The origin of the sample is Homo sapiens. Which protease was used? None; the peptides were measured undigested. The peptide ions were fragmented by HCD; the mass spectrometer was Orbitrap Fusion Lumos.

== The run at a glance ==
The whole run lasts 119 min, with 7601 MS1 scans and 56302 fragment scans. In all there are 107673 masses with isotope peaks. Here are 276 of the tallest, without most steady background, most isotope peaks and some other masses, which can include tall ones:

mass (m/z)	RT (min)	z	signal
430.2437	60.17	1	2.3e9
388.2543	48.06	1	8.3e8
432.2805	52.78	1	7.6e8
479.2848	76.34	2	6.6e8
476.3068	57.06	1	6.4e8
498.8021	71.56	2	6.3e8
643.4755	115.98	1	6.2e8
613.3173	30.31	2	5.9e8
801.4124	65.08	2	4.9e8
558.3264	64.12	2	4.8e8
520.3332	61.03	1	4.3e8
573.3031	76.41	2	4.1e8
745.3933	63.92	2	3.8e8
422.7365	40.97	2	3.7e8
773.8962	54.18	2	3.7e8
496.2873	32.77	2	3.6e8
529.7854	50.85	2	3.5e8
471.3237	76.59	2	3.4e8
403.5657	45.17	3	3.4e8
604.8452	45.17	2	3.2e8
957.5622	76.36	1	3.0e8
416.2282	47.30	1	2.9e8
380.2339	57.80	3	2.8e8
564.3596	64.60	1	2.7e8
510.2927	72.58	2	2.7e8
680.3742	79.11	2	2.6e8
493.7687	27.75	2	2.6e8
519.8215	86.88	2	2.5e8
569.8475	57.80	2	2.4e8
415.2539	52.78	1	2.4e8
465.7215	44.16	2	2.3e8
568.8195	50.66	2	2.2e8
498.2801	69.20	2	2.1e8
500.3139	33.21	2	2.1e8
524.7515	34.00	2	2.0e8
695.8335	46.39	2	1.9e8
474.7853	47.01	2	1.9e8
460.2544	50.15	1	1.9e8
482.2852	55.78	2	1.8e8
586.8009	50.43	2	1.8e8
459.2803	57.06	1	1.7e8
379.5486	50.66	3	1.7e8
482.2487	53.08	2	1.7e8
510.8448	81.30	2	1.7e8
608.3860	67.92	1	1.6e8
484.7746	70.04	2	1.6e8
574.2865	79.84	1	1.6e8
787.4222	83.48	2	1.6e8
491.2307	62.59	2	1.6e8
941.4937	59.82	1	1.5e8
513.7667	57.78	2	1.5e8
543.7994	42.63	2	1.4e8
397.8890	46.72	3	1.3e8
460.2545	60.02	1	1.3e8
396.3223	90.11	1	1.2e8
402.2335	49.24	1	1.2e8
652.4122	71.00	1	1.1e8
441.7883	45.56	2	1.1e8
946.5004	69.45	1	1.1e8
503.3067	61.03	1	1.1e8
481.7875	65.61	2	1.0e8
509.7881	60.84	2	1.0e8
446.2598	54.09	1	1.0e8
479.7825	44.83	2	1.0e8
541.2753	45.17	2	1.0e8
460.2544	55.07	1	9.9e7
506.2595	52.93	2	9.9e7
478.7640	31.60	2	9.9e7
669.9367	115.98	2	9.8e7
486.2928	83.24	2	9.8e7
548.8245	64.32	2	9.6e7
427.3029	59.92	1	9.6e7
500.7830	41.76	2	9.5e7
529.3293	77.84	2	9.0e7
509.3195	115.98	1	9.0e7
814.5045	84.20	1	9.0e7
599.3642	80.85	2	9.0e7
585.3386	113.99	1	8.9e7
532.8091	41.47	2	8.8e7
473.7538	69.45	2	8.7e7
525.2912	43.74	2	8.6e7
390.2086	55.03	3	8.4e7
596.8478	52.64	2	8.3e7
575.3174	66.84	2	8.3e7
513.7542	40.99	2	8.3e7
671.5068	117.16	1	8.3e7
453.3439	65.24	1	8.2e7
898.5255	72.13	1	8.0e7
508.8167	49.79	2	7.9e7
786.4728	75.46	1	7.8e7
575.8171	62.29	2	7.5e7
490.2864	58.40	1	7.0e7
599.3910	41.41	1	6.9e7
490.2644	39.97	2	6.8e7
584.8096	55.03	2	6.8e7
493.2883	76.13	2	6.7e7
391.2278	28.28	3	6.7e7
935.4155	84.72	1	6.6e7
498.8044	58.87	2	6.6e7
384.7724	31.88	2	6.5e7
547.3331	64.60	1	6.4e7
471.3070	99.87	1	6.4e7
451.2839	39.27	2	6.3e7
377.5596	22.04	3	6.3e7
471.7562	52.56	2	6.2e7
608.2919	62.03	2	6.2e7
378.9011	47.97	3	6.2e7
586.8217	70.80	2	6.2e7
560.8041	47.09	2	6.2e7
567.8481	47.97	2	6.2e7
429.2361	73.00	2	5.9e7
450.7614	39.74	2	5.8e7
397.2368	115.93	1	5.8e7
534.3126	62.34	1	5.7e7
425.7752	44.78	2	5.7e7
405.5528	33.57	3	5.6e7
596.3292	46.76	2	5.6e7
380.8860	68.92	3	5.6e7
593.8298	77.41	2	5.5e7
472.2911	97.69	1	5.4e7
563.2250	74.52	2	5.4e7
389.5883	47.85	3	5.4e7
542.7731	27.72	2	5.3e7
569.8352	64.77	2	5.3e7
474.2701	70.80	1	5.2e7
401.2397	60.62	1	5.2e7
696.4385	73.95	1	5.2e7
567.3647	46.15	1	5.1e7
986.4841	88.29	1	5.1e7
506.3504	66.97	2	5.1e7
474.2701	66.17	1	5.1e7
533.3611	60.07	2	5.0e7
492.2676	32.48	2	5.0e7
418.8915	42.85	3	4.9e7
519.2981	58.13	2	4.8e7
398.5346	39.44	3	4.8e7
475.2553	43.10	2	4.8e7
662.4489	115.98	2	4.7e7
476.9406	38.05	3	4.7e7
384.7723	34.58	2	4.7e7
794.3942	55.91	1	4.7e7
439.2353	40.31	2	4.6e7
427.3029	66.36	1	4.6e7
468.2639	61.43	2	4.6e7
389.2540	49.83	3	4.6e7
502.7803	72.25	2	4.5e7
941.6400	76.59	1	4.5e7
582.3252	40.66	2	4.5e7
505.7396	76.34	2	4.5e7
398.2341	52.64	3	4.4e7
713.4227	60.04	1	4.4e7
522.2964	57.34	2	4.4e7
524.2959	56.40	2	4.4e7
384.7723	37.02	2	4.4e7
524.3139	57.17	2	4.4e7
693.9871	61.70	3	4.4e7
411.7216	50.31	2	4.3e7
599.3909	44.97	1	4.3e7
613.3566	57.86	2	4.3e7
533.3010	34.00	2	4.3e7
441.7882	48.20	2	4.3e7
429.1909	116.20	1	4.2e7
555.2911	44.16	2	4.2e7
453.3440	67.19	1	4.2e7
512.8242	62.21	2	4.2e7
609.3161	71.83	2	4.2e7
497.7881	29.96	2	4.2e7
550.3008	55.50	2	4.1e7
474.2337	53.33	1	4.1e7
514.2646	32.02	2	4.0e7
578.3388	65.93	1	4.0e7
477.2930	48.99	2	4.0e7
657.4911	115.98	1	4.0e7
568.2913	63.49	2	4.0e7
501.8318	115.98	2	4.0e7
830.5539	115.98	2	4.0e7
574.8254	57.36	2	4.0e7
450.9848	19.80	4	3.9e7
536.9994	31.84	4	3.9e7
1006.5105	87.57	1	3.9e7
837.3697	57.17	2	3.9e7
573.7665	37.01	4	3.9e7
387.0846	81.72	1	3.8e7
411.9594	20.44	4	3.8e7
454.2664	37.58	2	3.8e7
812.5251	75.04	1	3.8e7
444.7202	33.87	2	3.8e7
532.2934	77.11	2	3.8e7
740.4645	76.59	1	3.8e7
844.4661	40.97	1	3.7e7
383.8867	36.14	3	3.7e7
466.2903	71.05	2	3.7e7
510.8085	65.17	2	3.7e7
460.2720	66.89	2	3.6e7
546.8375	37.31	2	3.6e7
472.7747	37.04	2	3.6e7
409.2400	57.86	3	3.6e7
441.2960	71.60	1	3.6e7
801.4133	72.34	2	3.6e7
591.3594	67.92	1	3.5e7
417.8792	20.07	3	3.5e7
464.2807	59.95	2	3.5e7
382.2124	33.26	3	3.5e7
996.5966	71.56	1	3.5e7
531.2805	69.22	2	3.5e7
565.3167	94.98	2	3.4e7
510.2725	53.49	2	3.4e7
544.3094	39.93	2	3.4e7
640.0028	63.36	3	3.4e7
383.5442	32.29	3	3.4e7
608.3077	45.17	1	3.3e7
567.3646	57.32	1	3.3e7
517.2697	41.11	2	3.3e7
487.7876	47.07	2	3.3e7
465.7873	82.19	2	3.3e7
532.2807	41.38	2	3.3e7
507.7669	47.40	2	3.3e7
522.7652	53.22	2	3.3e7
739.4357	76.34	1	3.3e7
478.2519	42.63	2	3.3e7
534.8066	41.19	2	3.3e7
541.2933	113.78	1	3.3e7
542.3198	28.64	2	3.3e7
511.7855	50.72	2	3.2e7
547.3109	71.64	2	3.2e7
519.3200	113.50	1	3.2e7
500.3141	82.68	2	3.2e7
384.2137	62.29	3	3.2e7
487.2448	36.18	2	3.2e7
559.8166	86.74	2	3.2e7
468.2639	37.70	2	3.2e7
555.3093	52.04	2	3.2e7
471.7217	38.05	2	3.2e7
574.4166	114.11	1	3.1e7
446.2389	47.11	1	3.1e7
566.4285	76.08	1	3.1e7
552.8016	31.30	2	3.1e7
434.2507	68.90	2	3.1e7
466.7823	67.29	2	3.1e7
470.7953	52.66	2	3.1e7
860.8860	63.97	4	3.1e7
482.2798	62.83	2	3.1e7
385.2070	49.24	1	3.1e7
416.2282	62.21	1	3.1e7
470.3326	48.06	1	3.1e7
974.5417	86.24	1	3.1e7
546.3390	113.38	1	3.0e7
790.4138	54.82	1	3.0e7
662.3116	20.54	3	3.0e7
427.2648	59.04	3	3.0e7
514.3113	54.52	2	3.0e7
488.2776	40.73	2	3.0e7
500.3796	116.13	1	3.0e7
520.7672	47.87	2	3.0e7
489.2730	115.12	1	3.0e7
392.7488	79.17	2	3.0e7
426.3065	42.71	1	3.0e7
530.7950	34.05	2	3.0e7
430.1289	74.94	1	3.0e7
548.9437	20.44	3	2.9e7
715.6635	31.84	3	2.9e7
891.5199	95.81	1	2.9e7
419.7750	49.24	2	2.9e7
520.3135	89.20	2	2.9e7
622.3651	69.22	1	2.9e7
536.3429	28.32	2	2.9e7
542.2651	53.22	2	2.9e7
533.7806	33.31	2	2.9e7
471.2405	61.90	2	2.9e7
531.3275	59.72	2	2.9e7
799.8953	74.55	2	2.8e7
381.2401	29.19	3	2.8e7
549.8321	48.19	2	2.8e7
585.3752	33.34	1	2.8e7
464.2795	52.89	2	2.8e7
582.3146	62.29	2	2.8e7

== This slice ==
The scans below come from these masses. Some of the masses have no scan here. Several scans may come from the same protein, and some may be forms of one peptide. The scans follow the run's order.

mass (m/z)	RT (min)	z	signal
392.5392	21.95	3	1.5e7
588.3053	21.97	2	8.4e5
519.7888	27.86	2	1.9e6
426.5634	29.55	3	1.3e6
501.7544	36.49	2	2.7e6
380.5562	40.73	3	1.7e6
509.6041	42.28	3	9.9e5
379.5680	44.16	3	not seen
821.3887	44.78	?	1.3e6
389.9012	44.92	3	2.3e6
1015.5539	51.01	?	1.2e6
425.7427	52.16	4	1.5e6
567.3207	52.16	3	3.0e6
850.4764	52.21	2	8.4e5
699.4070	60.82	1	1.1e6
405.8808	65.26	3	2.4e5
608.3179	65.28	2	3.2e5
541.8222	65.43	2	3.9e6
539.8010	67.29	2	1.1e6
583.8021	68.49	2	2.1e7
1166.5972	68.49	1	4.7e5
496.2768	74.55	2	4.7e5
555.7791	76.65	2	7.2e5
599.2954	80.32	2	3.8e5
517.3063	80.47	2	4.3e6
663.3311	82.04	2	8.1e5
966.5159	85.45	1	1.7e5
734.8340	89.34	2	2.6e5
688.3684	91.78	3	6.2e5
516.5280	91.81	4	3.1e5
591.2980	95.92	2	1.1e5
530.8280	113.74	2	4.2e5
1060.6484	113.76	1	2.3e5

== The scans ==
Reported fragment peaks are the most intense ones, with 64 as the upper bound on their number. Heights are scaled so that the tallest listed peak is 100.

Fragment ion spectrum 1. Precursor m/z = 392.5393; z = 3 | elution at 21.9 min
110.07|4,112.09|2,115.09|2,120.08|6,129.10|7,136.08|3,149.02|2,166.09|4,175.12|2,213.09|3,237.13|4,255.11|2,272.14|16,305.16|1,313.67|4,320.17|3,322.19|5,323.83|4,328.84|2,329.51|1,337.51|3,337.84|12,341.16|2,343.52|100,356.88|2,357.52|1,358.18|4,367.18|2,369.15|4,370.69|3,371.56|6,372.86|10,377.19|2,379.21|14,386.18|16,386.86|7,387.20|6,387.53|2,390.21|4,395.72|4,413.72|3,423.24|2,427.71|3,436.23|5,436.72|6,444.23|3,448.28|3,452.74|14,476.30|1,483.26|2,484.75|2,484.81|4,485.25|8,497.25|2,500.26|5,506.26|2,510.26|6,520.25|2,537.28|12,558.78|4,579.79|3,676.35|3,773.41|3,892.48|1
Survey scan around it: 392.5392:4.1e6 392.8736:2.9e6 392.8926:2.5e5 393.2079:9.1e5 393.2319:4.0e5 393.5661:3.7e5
Hits:
- RDNPRNTRF: 0.99
Protein: Pre-mRNA-splicing factor CWC22 homolog (CWC22, Q9HCG8)
Marked peaks:
- y1 +F, 166.09
- y2 +R, 322.19
- y3 +T, 423.24
- y4 +N, 537.28
- y6(2+) +PR, 395.72
- y7(2+) +N, 452.74
- y8(2+) +D, 510.26
- b2 +RD, 272.14
- b3 +N, 386.18
- b5(2+) +PR, 320.17
- b6(2+) +N, 377.19
- b7(2+) +T, 427.71
- y2-NH3, 305.16
- y4-NH3, 520.25
- y5-NH3, 676.35
- y6-NH3, 773.41
- y6-NH3(2+), 387.20
- y7-NH3(2+), 444.23
- b2-NH3, 255.11
- b3-NH3, 369.15
- b8-NH3(2+), 497.25
- a3, 358.18
- prec-NH3(3+), 386.86
- immonium R-NH3, 112.09
- immonium F, 120.08

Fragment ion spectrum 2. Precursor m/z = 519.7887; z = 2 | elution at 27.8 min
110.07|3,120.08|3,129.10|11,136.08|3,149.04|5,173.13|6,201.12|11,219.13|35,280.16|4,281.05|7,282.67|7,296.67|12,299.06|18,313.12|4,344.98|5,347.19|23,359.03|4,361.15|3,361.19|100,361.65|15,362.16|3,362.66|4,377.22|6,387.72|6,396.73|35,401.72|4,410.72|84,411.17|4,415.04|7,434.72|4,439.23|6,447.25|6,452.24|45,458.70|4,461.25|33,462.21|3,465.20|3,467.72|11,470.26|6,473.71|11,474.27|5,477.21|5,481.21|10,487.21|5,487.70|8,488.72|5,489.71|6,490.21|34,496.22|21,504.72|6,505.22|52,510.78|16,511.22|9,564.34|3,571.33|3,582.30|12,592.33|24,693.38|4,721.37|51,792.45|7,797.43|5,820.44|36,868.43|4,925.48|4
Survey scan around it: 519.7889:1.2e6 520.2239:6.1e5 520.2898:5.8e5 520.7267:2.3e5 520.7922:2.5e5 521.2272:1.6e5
Hits:
- IQRGHEVTV: 0.99
Protein: UDP-glucuronosyltransferase 2B7 (UGT2B7, P16662)
Marked peaks:
- y2 +TV, 219.13
- y4 +EV, 447.25
- y7 +RGH, 797.43
- y8 +Q, 925.48
- b5, 592.33
- b5(2+), 296.67
- b6 +E, 721.37
- b6(2+), 361.19
- b7 +V, 820.44
- b7(2+), 410.72
- b8(2+) +T, 461.25
- y2-H2O, 201.12
- b7-H2O(2+), 401.72
- b8-H2O(2+), 452.24
- a5, 564.34
- a6, 693.38
- a7, 792.45
- prec-H2O(2+), 510.78
- immonium H, 110.07

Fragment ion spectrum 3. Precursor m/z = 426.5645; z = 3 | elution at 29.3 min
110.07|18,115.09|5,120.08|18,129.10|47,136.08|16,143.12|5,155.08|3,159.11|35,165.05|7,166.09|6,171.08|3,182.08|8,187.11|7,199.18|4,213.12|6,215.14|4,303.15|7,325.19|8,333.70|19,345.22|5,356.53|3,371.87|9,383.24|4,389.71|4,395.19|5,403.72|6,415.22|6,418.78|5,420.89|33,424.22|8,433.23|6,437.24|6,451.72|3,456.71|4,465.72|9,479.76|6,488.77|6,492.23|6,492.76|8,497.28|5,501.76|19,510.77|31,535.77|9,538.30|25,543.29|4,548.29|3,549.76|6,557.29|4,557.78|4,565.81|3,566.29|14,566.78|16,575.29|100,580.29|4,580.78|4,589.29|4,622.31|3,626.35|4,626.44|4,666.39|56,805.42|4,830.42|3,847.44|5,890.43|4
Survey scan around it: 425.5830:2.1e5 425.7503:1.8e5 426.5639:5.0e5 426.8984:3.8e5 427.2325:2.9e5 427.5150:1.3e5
Hits:
- KELERYRHF: 0.99
Protein: Filamin A-interacting protein 1-like (FILIP1L, Q4L180)
Marked peaks:
- y1 +F, 166.09
- y2 +H, 303.15
- y4 +YR, 622.31
- y5(2+) +R, 389.71
- y7(2+) +LE, 510.77
- y8(2+) +E, 575.29
- y6-NH3, 890.43
- y8-H2O(2+), 566.29
- y8-NH3(2+), 566.78
- b7-NH3(2+), 479.76
- b8-NH3(2+), 548.29
- prec-NH3(3+), 420.89
- immonium H, 110.07
- immonium F, 120.08
- immonium Y, 136.08

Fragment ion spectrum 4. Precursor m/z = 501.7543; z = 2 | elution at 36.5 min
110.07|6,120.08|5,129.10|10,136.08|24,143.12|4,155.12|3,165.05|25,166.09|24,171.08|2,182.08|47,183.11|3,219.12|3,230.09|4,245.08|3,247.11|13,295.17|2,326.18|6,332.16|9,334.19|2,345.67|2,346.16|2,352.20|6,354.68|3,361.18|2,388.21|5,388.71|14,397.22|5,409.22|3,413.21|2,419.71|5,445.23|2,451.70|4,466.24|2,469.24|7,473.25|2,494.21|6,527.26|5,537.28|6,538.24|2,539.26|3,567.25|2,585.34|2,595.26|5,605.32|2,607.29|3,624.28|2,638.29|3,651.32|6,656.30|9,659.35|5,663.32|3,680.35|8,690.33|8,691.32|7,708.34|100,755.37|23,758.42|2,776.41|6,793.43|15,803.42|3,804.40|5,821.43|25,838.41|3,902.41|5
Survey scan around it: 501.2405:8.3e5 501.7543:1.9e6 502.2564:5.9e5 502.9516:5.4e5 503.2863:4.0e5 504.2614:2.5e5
Hits:
- ITHGGANGIY: 0.99
Protein: UDP-glucuronosyltransferase 2B7 (UGT2B7, P16662) (or a close relative)
Marked peaks:
- y1 +Y, 182.08
- y2 +I, 295.17
- b3 +ITH, 352.20
- b4 +G, 409.22
- b5 +G, 466.24
- b6 +A, 537.28
- b7 +N, 651.32
- b8 +G, 708.34
- b8(2+), 354.68
- b9 +I, 821.43
- b3-H2O, 334.19
- b8-H2O, 690.33
- b8-NH3, 691.32
- b8-H2O(2+), 345.67
- b8-NH3(2+), 346.16
- b9-H2O, 803.42
- b9-NH3, 804.40
- a8, 680.35
- a9, 793.43
- immonium H, 110.07
- immonium Y, 136.08
Probable second peptide in the scan: VM(+15.99)VENSHGL/2 at m/z 501.24, with b2 247.11, y3 326.18, y4 413.21, y5 527.26, y6 656.30, y7 755.37, y8 902.41

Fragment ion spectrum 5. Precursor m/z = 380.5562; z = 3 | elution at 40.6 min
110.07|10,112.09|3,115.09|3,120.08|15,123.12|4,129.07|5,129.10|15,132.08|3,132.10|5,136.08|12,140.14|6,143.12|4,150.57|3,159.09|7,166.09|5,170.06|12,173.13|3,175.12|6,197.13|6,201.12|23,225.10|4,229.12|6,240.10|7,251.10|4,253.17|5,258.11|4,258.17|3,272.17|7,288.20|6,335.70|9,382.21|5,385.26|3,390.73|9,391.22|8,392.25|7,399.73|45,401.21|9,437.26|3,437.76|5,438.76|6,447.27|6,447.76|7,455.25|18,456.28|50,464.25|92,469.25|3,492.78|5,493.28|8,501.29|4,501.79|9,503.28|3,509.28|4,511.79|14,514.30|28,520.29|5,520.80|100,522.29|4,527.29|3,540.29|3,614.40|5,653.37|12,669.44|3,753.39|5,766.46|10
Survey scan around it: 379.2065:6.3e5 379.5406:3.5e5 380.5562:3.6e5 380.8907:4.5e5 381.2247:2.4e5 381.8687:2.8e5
Hits:
- VEQLRPERL: 0.99
Protein: Endonuclease G, mitochondrial (ENDOG, Q14249)
Marked peaks:
- y1 +L, 132.10
- y2 +R, 288.20
- y4 +PE, 514.30
- y5(2+) +R, 335.70
- y6(2+) +L, 392.25
- y7(2+) +Q, 456.28
- y8(2+) +E, 520.80
- b2 +VE, 229.12
- y5-NH3, 653.37
- y6-NH3, 766.46
- y7-H2O(2+), 447.27
- y7-NH3(2+), 447.76
- y8-H2O(2+), 511.79
- a2, 201.12
- int EQ-H2O, 240.10
- int EQ, 258.11
- int EQLR, 527.29
- immonium R-NH3, 112.09

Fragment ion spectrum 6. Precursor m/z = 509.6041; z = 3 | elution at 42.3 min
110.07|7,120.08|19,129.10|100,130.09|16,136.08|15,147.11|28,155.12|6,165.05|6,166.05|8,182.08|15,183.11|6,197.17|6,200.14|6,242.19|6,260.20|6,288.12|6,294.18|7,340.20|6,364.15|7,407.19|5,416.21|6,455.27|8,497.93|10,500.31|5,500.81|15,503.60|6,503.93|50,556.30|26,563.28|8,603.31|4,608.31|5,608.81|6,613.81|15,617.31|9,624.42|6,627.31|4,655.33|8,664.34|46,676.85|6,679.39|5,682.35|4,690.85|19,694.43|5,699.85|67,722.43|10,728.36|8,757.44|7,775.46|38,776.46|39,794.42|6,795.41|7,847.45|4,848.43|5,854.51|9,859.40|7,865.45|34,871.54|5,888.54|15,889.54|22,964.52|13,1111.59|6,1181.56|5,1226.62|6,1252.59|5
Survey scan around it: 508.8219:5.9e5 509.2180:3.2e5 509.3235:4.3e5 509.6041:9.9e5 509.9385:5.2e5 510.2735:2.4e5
Hits:
- KATDFVADRAGTFK: 0.99
Protein: Isocitrate dehydrogenase [NADP], mitochondrial (IDH2, P48735)
Marked peaks:
- y1 +K, 147.11
- y2 +F, 294.18
- y6, 679.39
- y6(2+), 340.20
- y7 +D, 794.42
- y8 +A, 865.45
- y9 +V, 964.52
- y10 +F, 1111.59
- y10(2+), 556.30
- y11 +D, 1226.62
- y11(2+), 613.81
- y12(2+) +T, 664.34
- y13(2+) +A, 699.85
- b2 +KA, 200.14
- b4 +TD, 416.21
- b5 +F, 563.28
- b12(2+), 617.31
- b13(2+) +F, 690.85
- y1-H2O, 129.10
- y1-NH3, 130.09
- y8-H2O, 847.45
- y12-H2O(2+), 655.33
- b2-NH3, 183.11
- b12-H2O(2+), 608.31
- b12-NH3(2+), 608.81
- prec-H2O(3+), 503.60
- prec-NH3(3+), 503.93
- int ATD, 288.12
- int TDF, 364.15
- immonium F, 120.08

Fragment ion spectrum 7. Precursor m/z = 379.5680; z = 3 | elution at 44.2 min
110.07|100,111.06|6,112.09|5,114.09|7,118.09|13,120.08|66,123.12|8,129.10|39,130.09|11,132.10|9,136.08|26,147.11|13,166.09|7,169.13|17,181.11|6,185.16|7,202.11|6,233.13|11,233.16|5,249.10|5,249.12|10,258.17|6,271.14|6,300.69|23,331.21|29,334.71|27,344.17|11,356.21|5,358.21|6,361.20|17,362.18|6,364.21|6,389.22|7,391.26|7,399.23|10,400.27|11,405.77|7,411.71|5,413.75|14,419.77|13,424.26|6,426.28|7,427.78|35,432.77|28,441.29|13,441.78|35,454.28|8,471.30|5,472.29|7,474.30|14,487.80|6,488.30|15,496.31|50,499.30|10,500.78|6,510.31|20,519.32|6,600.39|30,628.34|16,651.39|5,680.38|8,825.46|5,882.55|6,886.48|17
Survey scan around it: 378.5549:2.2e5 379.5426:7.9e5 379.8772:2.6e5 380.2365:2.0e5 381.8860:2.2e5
Hits:
- RELLRLTHV: 0.99
Protein: TBC1 domain family member 16 (TBC1D16, Q8TBP0)
Marked peaks:
- y1 +V, 118.09
- b3 +REL, 399.23
- b5(2+) +LR, 334.71
- b6(2+) +L, 391.26
- b7 +T, 882.55
- b7(2+), 441.78
- b8(2+) +H, 510.31
- b5-NH3, 651.39
- b7-H2O(2+), 432.77
- immonium H, 110.07
- immonium R-NH3, 112.09

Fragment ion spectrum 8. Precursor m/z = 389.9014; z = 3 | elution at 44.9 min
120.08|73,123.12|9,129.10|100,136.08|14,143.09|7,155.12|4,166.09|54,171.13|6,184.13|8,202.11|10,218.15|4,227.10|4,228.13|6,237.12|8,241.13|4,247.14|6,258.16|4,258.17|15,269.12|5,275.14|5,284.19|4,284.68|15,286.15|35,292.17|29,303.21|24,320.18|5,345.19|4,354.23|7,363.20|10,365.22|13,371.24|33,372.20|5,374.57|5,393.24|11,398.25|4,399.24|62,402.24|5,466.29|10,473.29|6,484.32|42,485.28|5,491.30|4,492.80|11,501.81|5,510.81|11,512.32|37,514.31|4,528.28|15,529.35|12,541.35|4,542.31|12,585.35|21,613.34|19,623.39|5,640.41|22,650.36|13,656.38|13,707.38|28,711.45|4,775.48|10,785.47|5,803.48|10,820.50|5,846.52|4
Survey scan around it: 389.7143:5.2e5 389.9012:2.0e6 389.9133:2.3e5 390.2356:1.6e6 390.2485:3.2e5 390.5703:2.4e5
Hits:
- RELLKYKAF: 0.99
Protein: Phospholipase D1 (PLD1, Q13393)
Marked peaks:
- y1 +F, 166.09
- y2 +A, 237.12
- y3 +K, 365.22
- y4 +Y, 528.28
- y5 +K, 656.38
- b2 +RE, 286.15
- b3 +L, 399.24
- b4 +L, 512.32
- b5 +K, 640.41
- b6 +Y, 803.48
- b6(2+), 402.24
- b7(2+) +K, 466.29
- b8(2+) +A, 501.81
- y5-NH3(2+), 320.18
- b2-NH3, 269.12
- b5-NH3, 623.39
- b6-H2O, 785.47
- b6-H2O(2+), 393.24
- b8-H2O(2+), 492.80
- a2, 258.16
- a3, 371.24
- a4, 484.32
- a6, 775.48
- int KY, 292.17
- int YKA, 363.20
- int KYKA, 491.30
- immonium F, 120.08
- immonium Y, 136.08

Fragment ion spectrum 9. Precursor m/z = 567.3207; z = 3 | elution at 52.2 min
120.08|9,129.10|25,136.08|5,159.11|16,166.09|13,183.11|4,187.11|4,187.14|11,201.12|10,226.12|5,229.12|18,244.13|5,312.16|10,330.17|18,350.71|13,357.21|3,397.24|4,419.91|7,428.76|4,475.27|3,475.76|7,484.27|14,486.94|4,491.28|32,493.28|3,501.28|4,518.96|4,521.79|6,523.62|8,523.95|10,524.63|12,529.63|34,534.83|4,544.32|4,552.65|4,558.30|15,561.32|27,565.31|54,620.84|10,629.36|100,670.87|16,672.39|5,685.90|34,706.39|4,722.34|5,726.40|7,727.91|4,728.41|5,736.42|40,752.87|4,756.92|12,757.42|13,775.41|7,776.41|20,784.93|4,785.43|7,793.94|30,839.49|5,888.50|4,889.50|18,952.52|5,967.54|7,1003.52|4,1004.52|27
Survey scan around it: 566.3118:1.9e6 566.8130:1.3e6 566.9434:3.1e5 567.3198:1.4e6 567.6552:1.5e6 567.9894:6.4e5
Hits:
- LDTIKSNLDRALGRQ: 0.99
Protein: Isocitrate dehydrogenase [NADP], mitochondrial (IDH2, P48735)
Marked peaks:
- y5, 544.32
- y6(2+) +R, 350.71
- y9(2+) +NLD, 521.79
- y10(2+) +S, 565.31
- y11(2+) +K, 629.36
- y12(2+) +I, 685.90
- y13(2+) +T, 736.42
- y13(3+), 491.28
- y14(2+) +D, 793.94
- y14(3+), 529.63
- b2 +LD, 229.12
- b3 +T, 330.17
- y11-NH3(2+), 620.84
- y13-NH3(2+), 727.91
- y14-H2O(2+), 784.93
- y14-NH3(2+), 785.43
- b3-H2O, 312.16
- a2, 201.12
- prec-H2O(3+), 561.32
- y13-NH3(2+)+i, 728.41

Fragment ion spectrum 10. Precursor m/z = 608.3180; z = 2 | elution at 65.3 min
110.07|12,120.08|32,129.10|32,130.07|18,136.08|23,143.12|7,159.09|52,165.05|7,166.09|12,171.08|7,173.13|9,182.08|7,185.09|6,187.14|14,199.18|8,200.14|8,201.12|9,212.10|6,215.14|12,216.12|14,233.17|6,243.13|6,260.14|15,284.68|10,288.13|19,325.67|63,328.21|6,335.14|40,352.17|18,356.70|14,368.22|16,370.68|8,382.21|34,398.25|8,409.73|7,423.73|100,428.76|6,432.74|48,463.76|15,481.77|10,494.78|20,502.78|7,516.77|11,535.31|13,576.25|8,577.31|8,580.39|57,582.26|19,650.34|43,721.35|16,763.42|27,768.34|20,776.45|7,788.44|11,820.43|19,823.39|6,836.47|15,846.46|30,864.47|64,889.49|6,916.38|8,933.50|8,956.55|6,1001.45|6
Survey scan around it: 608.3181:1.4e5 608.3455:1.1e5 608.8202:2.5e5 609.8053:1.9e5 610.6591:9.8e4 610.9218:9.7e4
Hits:
- RVAAHDLTWF: 0.99
Protein: UDP-glucuronosyltransferase 2B7 (UGT2B7, P16662) (or a close relative)
Marked peaks:
- y1 +F, 166.09
- y2 +W, 352.17
- b4, 398.25
- b5 +H, 535.31
- b6 +D, 650.34
- b6(2+), 325.67
- b7 +L, 763.42
- b7(2+), 382.21
- b8 +T, 864.47
- b8(2+), 432.74
- b8-H2O, 846.46
- b8-H2O(2+), 423.73
- b9-H2O(2+), 516.77
- a8, 836.47
- int LT-CO, 187.14
- int LT, 215.14
- int TW-CO, 260.14
- int TW, 288.13
- immonium H, 110.07
- immonium F, 120.08
- immonium W, 159.09

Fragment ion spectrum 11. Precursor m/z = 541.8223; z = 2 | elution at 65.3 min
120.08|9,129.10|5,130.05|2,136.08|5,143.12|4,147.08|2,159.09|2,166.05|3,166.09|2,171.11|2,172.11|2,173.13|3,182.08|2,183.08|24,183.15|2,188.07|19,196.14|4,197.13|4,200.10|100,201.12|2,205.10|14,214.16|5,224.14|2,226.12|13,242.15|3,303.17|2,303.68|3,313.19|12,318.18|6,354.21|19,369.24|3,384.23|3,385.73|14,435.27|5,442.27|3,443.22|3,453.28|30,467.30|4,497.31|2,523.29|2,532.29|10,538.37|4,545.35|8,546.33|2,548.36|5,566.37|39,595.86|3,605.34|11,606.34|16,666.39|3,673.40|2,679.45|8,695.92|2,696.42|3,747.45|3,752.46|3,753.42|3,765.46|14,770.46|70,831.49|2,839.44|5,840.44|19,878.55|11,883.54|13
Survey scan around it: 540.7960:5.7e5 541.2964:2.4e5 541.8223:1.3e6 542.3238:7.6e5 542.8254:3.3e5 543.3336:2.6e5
Hits:
- AQIPQKVLW: 0.99
Protein: UDP-glucuronosyltransferase 2B7 (UGT2B7, P16662) (or a close relative)
Marked peaks:
- y1 +W, 205.10
- y2 +L, 318.18
- y4 +KV, 545.35
- y5 +Q, 673.40
- y6 +P, 770.46
- y6(2+), 385.73
- y7 +I, 883.54
- y7(2+), 442.27
- b2 +AQ, 200.10
- b3 +I, 313.19
- b6 +PQK, 666.39
- b7 +V, 765.46
- b8 +L, 878.55
- b2-NH3, 183.08
- b7-H2O, 747.45
- a2, 172.11
- int QI-CO, 214.16
- int PQ, 226.12
- int QI, 242.15
- int PQK, 354.21
- int PQKV, 453.28
- int IPQK, 467.30
- int PQKVL, 566.37
- immonium W, 159.09

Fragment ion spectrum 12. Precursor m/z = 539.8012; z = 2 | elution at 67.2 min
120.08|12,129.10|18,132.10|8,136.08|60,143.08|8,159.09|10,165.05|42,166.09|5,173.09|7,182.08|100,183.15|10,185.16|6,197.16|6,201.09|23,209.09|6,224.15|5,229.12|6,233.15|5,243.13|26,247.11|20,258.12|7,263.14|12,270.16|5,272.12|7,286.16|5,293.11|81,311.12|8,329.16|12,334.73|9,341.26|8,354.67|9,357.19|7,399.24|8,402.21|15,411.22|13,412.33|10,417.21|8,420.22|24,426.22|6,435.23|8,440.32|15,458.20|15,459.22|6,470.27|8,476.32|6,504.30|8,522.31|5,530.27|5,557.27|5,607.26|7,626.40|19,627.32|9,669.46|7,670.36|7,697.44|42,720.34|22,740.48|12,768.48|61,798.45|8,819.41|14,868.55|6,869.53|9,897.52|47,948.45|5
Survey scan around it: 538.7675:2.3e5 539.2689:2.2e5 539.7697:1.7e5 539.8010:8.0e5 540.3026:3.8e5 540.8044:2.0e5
Hits:
- KVLVWAAEY: 0.99
Protein: UDP-glucuronosyltransferase 2B7 (UGT2B7, P16662) (or a close relative)
Marked peaks:
- y1 +Y, 182.08
- y2 +E, 311.12
- b3 +KVL, 341.26
- b4 +V, 440.32
- b5 +W, 626.40
- b6 +A, 697.44
- b7 +A, 768.48
- b8 +E, 897.52
- y2-H2O, 293.11
- y6-H2O, 720.34
- a4, 412.33
- a7, 740.48
- a8, 869.53
- int AA, 143.08
- int AE-CO, 173.09
- int AE, 201.09
- int WA, 258.12
- int AAE, 272.12
- int VW, 286.16
- int WAA, 329.16
- int VWA, 357.19
- int LVW, 399.24
- int WAAE, 458.20
- int LVWA, 470.27
- immonium Y, 136.08
- immonium W, 159.09

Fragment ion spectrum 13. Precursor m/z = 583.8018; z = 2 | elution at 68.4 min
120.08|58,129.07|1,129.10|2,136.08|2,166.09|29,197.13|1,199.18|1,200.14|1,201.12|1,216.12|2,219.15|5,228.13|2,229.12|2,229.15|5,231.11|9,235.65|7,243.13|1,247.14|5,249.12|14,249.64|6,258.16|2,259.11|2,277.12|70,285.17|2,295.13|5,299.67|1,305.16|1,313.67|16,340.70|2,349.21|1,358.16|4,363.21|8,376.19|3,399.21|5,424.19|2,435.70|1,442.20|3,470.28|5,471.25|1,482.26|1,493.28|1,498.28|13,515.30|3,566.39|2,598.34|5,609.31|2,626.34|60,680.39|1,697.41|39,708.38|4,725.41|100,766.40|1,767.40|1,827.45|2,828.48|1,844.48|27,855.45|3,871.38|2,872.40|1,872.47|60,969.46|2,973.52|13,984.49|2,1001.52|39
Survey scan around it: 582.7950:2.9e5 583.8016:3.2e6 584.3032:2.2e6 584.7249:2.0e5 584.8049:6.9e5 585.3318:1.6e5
Hits:
- RQNVQVFEF: 0.99
Protein: Aldo-keto reductase family 1 member C2 (AKR1C2, P52895) (or a close relative)
Marked peaks:
- y1 +F, 166.09
- y2 +E, 295.13
- y3 +F, 442.20
- b2 +RQ, 285.17
- b3 +N, 399.21
- b4 +V, 498.28
- b4(2+), 249.64
- b5 +Q, 626.34
- b5(2+), 313.67
- b6 +V, 725.41
- b6(2+), 363.21
- b7 +F, 872.47
- b8 +E, 1001.52
- y2-H2O, 277.12
- y3-H2O, 424.19
- b5-NH3, 609.31
- b5-NH3(2+), 305.16
- b6-NH3, 708.38
- b7-NH3, 855.45
- b8-NH3, 984.49
- a4, 470.28
- a5, 598.34
- a6, 697.41
- a7, 844.48
- a8, 973.52
- int VQ-CO, 200.14
- int VF-CO, 219.15
- int VQ, 228.13
- int VF, 247.14
- int VFE, 376.19
- immonium F, 120.08

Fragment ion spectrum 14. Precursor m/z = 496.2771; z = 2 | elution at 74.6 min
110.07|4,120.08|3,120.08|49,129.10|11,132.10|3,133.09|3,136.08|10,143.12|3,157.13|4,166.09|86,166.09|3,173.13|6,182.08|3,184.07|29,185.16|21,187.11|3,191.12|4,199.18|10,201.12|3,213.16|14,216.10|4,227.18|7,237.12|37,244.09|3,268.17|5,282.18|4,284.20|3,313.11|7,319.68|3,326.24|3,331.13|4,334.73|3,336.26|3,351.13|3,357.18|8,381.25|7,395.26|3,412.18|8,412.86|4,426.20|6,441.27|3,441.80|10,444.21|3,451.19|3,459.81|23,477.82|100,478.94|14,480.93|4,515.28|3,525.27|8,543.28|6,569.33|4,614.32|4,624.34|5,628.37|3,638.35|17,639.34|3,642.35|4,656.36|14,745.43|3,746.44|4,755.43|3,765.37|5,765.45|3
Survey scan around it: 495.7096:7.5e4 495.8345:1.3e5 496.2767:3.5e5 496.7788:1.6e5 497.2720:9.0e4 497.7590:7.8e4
Hits:
- VIIDQSVAF: 0.99
Protein: Phospholipase D1 (PLD1, Q13393)
Marked peaks:
- y1 +F, 166.09
- y2 +A, 237.12
- b2 +VI, 213.16
- b3 +I, 326.24
- b4 +D, 441.27
- b5 +Q, 569.33
- b6 +S, 656.36
- b7 +V, 755.43
- b6-H2O, 638.35
- a2, 185.16
- a6, 628.37
- int DQS-H2O, 313.11
- int DQS, 331.13
- int IDQ, 357.18
- int IDQS, 444.21
- immonium F, 120.08

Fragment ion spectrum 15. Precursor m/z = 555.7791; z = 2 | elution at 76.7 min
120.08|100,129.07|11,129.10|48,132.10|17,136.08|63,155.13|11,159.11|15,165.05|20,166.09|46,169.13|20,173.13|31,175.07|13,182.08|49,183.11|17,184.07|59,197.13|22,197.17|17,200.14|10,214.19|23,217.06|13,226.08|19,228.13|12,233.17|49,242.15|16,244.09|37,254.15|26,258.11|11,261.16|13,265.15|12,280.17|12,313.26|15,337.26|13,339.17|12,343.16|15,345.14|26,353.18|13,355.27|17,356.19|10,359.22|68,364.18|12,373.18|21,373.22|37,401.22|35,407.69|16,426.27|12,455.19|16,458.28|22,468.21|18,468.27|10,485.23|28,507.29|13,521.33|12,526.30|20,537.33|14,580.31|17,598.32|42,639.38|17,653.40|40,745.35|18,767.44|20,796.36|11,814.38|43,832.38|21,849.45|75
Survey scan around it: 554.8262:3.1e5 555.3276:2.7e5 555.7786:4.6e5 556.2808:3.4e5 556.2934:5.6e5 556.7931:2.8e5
Hits:
- QVQEIM(+15.99)SIF: 0.99
Protein: UDP-glucuronosyltransferase 2B7 (UGT2B7, P16662)
Marked peaks:
- y1 +F, 166.09
- b2 +QV, 228.13
- b3 +Q, 356.19
- b4 +E, 485.23
- b5 +I, 598.32
- b6 +M(+15.99), 745.35
- b7 +S, 832.38
- y2-H2O, 261.16
- b3-NH3, 339.17
- b4-NH3, 468.21
- b5-H2O, 580.31
- b7-H2O, 814.38
- a2, 200.14
- immonium F, 120.08

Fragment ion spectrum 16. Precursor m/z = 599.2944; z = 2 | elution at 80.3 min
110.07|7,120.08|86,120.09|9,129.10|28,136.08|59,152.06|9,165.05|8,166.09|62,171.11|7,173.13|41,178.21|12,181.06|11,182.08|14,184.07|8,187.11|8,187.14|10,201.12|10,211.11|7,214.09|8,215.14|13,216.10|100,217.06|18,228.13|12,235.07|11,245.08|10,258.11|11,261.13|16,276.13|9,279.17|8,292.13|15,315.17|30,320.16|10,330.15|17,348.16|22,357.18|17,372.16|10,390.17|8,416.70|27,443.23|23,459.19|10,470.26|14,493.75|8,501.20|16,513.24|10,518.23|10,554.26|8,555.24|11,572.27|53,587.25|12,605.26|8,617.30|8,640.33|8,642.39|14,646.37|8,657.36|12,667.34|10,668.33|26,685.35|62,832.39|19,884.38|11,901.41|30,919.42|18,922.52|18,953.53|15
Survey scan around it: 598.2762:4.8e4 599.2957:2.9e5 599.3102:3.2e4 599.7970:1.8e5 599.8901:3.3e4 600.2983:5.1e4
Relative to scan 15, the neutral mass is about 87.03 Da heavier. The peaks in common include scan 15's y1. Moved by the same mass: that scan's b2 to 315.17 (b3 here), b3 to 443.23 (b4 here), b4 to 572.27 (b5 here), b5 to 685.35 (b6 here), b6 to 832.39 (b7 here).
Hits:
- SQVQEIM(+15.99)SIF: 0.99
Protein: UDP-glucuronosyltransferase 2B7 (UGT2B7, P16662)
Marked peaks:
- y1 +F, 166.09
- y2 +I, 279.17
- y4 +M(+15.99)S, 513.24
- b2 +SQ, 216.10
- b3 +V, 315.17
- b4 +Q, 443.23
- b5 +E, 572.27
- b6 +I, 685.35
- b7 +M(+15.99), 832.39
- b8 +S, 919.42
- b5-H2O, 554.26
- b5-NH3, 555.24
- b6-H2O, 667.34
- b6-NH3, 668.33
- b8-H2O, 901.41
- a6, 657.36
- int SI-CO, 173.13
- int SI, 201.12
- int M(+15.99)S-H2O, 217.06
- int QV, 228.13
- int M(+15.99)S, 235.07
- int QE, 258.11
- int IM(+15.99), 261.13
- int IM(+15.99)S-H2O, 330.15
- int IM(+15.99)S, 348.16
- int VQE, 357.18
- int EIM(+15.99)-H2O, 372.16
- int EIM(+15.99), 390.17
- int VQEI, 470.26
- int QEIM(+15.99), 518.23
- immonium F, 120.08

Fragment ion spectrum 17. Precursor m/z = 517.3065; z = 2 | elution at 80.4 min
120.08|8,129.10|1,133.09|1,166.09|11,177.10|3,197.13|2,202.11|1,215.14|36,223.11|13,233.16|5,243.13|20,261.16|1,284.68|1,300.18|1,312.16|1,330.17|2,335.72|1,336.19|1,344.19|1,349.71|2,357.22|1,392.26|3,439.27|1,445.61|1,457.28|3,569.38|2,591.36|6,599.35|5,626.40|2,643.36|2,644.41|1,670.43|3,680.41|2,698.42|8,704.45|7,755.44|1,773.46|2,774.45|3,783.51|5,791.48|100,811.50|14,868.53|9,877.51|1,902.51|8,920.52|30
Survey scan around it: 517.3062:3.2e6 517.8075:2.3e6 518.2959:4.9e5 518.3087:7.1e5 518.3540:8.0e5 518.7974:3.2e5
Hits:
- LESLRVLGF: 0.99
Protein: Myosin-14 (MYH14, Q7Z406)
Marked peaks:
- y1 +F, 166.09
- y2 +G, 223.11
- y3 +L, 336.19
- y5 +RV, 591.36
- y6 +L, 704.45
- y7 +S, 791.48
- y8 +E, 920.52
- b2 +LE, 243.13
- b3 +S, 330.17
- b5 +LR, 599.35
- b5(2+), 300.18
- b6 +V, 698.42
- b6(2+), 349.71
- b7 +L, 811.50
- b8 +G, 868.53
- y7-H2O, 773.46
- y7-NH3, 774.45
- y8-H2O, 902.51
- b3-H2O, 312.16
- b6-H2O, 680.41
- a2, 215.14
- a6, 670.43
- a7, 783.51
- int SLR, 357.22
- immonium F, 120.08

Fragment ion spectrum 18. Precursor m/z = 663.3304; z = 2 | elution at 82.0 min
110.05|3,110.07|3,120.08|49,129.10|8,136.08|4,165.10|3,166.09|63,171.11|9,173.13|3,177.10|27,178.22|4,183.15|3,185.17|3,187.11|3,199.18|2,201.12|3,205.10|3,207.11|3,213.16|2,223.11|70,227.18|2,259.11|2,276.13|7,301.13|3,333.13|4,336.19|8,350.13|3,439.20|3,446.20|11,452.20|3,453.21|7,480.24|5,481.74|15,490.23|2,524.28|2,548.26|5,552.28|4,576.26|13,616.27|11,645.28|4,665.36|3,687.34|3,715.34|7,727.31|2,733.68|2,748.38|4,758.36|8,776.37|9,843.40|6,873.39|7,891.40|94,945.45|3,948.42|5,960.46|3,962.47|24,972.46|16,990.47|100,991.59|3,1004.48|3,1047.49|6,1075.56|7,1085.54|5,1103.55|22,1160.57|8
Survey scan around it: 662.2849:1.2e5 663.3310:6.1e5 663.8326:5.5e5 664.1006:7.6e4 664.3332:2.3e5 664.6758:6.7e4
Hits:
- FQYHSLDVIGF: 0.95
Protein: UDP-glucuronosyltransferase 2B7 (UGT2B7, P16662) (or a close relative)
Marked peaks:
- y1 +F, 166.09
- y2 +G, 223.11
- y3 +I, 336.19
- b2 +FQ, 276.13
- b3 +Y, 439.20
- b4 +H, 576.26
- b6 +SL, 776.37
- b7 +D, 891.40
- b7(2+), 446.20
- b8 +V, 990.47
- b9 +I, 1103.55
- b9(2+), 552.28
- b10 +G, 1160.57
- y2-H2O, 205.10
- b2-NH3, 259.11
- b5-H2O, 645.28
- b6-H2O, 758.36
- b7-H2O, 873.39
- b8-H2O, 972.46
- b9-H2O, 1085.54
- a4, 548.26
- a6, 748.38
- a8, 962.47
- a9, 1075.56
- int IG, 171.11
- int SL-CO, 173.13
- int VI-CO, 185.17
- int SL, 201.12
- int VI, 213.16
- int YH, 301.13
- int HSLD, 453.21
- immonium H, 110.07
- immonium F, 120.08
- immonium Y, 136.08

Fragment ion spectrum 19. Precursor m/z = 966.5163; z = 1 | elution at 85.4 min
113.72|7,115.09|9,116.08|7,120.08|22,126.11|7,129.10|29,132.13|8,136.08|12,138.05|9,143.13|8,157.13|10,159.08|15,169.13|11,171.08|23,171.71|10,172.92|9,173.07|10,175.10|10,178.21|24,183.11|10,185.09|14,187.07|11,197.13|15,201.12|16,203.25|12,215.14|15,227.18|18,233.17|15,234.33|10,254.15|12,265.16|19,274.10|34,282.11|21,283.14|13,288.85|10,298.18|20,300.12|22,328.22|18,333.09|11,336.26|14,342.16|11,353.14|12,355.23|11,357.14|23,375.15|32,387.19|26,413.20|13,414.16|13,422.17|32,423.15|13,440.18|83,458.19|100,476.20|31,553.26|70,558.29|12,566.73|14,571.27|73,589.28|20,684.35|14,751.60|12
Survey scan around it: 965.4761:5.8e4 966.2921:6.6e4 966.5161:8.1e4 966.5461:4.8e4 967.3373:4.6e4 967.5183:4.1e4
Hits:
- SADTTILFV: 0.99
Protein: Translocon-associated protein subunit alpha (SSR1, P43307)
Marked peaks:
- y2 +FV, 265.16
- b2 +SA, 159.08
- b3 +D, 274.10
- b4 +T, 375.15
- b5 +T, 476.20
- b6 +I, 589.28
- b4-H2O, 357.14
- b5-H2O, 458.19
- b6-H2O, 571.27
- b7-H2O, 684.35
- int TIL, 328.22
- immonium F, 120.08

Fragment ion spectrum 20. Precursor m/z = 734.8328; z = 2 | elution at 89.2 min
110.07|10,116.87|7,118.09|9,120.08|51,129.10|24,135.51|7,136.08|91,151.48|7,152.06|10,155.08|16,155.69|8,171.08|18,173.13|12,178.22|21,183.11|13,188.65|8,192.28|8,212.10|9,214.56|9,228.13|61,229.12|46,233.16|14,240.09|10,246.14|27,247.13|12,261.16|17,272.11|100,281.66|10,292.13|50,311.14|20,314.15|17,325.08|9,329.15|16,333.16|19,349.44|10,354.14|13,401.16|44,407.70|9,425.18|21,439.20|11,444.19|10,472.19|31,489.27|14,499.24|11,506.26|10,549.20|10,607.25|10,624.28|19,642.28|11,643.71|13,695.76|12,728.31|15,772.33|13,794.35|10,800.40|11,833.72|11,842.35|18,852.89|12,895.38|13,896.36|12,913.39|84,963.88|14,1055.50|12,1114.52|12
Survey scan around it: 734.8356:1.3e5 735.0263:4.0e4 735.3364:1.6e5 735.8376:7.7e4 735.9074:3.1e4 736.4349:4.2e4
Hits: no peptide assigned

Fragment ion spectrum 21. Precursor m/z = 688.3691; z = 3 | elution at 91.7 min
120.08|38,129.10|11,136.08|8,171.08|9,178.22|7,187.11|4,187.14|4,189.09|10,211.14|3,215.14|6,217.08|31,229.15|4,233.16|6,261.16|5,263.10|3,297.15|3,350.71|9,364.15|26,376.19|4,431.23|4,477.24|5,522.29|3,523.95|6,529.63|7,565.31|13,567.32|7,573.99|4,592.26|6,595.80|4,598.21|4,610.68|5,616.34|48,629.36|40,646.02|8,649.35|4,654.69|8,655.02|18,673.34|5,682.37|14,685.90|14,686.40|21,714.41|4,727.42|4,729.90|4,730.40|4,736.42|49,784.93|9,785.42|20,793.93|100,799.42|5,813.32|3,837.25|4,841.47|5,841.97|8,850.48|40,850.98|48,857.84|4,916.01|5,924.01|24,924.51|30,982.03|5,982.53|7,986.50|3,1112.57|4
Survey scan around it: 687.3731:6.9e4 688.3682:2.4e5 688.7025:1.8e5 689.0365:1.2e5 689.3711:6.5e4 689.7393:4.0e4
Against scan 9, this peptide measures about 363.15 Da heavier. The peaks in common include scan 9's y6(2+), y10(2+), y11(2+), y12(2+), y13(2+) and y14(2+). Shifted by that mass: scan 9's b2 to 592.26 (b5 here).
Hits:
- TDFLDTIKSNLDRALGRQ: 0.90
Protein: Isocitrate dehydrogenase [NADP], mitochondrial (IDH2, P48735)
Marked peaks:
- y6(2+), 350.71
- y10(2+), 565.31
- y11(2+) +K, 629.36
- y12(2+) +I, 685.90
- y13(2+) +T, 736.42
- y14(2+) +D, 793.93
- y15(2+) +L, 850.48
- y15(3+), 567.32
- y16(2+) +F, 924.01
- y16(3+), 616.34
- y17(3+) +D, 654.69
- b2 +TD, 217.08
- b3 +F, 364.15
- b4 +L, 477.24
- b5 +D, 592.26
- y10-NH3, 1112.57
- y13-H2O(2+), 727.42
- y14-H2O(2+), 784.93
- y14-NH3(2+), 785.42
- y15-H2O(2+), 841.47
- y15-NH3(2+), 841.97
- b12-H2O(2+), 673.34
- a2, 189.09
- prec-H2O(3+), 682.37
- int TI-CO, 187.14
- int TI, 215.14
- int FL-CO, 233.16
- int FL, 261.16
- int DF, 263.10
- int DFL, 376.19
- immonium F, 120.08
- y17(3+)+i, 655.02
- y12(2+)+i, 686.40
- y15(2+)+i, 850.98
- y16(2+)+i, 924.51

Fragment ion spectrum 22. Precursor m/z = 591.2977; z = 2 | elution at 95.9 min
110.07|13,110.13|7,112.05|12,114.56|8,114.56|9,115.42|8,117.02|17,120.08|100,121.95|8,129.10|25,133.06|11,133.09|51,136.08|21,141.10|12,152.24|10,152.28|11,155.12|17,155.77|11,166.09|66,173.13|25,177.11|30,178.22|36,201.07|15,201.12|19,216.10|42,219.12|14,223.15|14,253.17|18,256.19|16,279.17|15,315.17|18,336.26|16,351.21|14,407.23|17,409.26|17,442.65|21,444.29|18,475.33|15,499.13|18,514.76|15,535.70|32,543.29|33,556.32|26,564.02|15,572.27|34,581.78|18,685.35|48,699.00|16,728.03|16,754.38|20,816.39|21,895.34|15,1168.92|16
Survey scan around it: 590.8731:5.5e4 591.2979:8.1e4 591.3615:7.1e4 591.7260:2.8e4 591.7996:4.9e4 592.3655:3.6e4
Relative to scan 16, this peptide measures about 15.99 Da lighter. Recurring here: scan 16's b2, b3, b5, b6, y1 and y2. Shifted by that mass: scan 16's b7 to 816.39.
Hits:
- SQVQEIMSIF: 0.99
Protein: UDP-glucuronosyltransferase 2B7 (UGT2B7, P16662)
Marked peaks:
- y1 +F, 166.09
- y2 +I, 279.17
- b2 +SQ, 216.10
- b3 +V, 315.17
- b5 +QE, 572.27
- b6 +I, 685.35
- b7 +M, 816.39
- immonium F, 120.08

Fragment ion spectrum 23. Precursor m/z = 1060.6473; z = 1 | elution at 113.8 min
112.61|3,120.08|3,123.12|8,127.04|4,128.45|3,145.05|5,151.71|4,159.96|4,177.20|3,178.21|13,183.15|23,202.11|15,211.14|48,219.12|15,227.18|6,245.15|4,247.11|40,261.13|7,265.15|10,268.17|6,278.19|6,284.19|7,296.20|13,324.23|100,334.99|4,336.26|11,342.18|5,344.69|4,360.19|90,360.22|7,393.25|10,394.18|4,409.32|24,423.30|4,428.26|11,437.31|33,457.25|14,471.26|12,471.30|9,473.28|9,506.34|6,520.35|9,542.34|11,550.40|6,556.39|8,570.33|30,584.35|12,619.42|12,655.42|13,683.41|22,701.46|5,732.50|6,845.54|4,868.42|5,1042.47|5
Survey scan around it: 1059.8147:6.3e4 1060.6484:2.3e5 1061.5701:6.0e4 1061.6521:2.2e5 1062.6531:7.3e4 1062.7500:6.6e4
Hits:
- M(+15.99)VLPLLIFV: 0.98
Protein: Endoplasmic reticulum membrane protein complex subunit 7 (EMC7, Q9NPA0)
Marked peaks:
- y2 +FV, 265.15
- y6, 701.46
- b2 +M(+15.99)V, 247.11
- b3 +L, 360.19
- b4 +P, 457.25
- b5 +L, 570.33
- b6 +L, 683.41
- b3-CH4SO, 296.20
- b4-CH4SO, 393.25
- b5-CH4SO, 506.34
- b6-CH4SO, 619.42
- b7-CH4SO, 732.50
- a2, 219.12
- a5, 542.34
- a6, 655.42
- int LPL, 324.23
- int VLPL, 423.30
- int LPLL, 437.31
- immonium F, 120.08

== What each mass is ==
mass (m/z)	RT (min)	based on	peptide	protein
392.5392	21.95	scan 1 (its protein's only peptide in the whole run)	RDNPRNTRF	CWC22 (rests on one peptide)
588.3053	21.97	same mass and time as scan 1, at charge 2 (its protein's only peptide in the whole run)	RDNPRNTRF	CWC22 (rests on one peptide)
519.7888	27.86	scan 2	IQRGHEVTV	UGT2B7
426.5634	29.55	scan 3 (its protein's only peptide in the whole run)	KELERYRHF	FILIP1L (rests on one peptide)
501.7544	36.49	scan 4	ITHGGANGIY	UGT2B7 (or a close relative)
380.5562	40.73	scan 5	VEQLRPERL	ENDOG
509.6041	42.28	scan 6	KATDFVADRAGTFK	IDH2
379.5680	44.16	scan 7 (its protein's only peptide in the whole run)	RELLRLTHV	TBC1D16 (rests on one peptide)
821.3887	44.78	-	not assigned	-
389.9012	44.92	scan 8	RELLKYKAF	PLD1
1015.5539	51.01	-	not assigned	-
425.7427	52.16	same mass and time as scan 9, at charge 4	LDTIKSNLDRALGRQ	IDH2
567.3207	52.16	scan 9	LDTIKSNLDRALGRQ	IDH2
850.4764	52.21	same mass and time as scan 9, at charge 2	LDTIKSNLDRALGRQ	IDH2
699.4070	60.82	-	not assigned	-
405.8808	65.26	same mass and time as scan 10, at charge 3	RVAAHDLTWF	UGT2B7 (or a close relative)
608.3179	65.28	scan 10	RVAAHDLTWF	UGT2B7 (or a close relative)
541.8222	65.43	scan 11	AQIPQKVLW	UGT2B7 (or a close relative)
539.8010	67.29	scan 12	KVLVWAAEY	UGT2B7 (or a close relative)
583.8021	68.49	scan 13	RQNVQVFEF	AKR1C2 (or a close relative)
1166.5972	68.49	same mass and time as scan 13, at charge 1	RQNVQVFEF	AKR1C2 (or a close relative)
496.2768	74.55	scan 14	VIIDQSVAF	PLD1
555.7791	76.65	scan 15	QVQEIM(+15.99)SIF	UGT2B7
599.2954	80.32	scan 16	SQVQEIM(+15.99)SIF	UGT2B7
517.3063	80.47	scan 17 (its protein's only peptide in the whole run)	LESLRVLGF	MYH14 (rests on one peptide)
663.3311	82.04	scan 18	FQYHSLDVIGF	UGT2B7 (or a close relative)
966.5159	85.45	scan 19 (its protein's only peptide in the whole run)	SADTTILFV	SSR1 (rests on one peptide)
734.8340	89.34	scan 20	not assigned	-
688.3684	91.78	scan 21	TDFLDTIKSNLDRALGRQ	IDH2
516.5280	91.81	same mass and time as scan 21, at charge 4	TDFLDTIKSNLDRALGRQ	IDH2
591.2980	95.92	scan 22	SQVQEIMSIF	UGT2B7
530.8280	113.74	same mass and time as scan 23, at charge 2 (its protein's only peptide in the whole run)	M(+15.99)VLPLLIFV	EMC7 (rests on one peptide)
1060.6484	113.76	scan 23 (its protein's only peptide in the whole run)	M(+15.99)VLPLLIFV	EMC7 (rests on one peptide)

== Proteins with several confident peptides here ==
- Scans 2, 4, 10, 11, 12, 15, 16, 18 and 22: 8 peptides of UDP-glucuronosyltransferase 2B7 (UGT2B7, P16662). These scans cover residues 25-33, 47-55, 110-119, 329-337, 372-381 and 477-496 of its 529 residues. 5 of the peptides could also come from a close relative.
- Scans 6, 9 and 21: 3 peptides of Isocitrate dehydrogenase [NADP], mitochondrial (IDH2, P48735). These scans cover residues 180-193 and 435-452 of its 452 residues.
- Scans 8 and 14: 2 peptides of Phospholipase D1 (PLD1, Q13393). These scans cover residues 128-136 and 468-476 of its 1074 residues.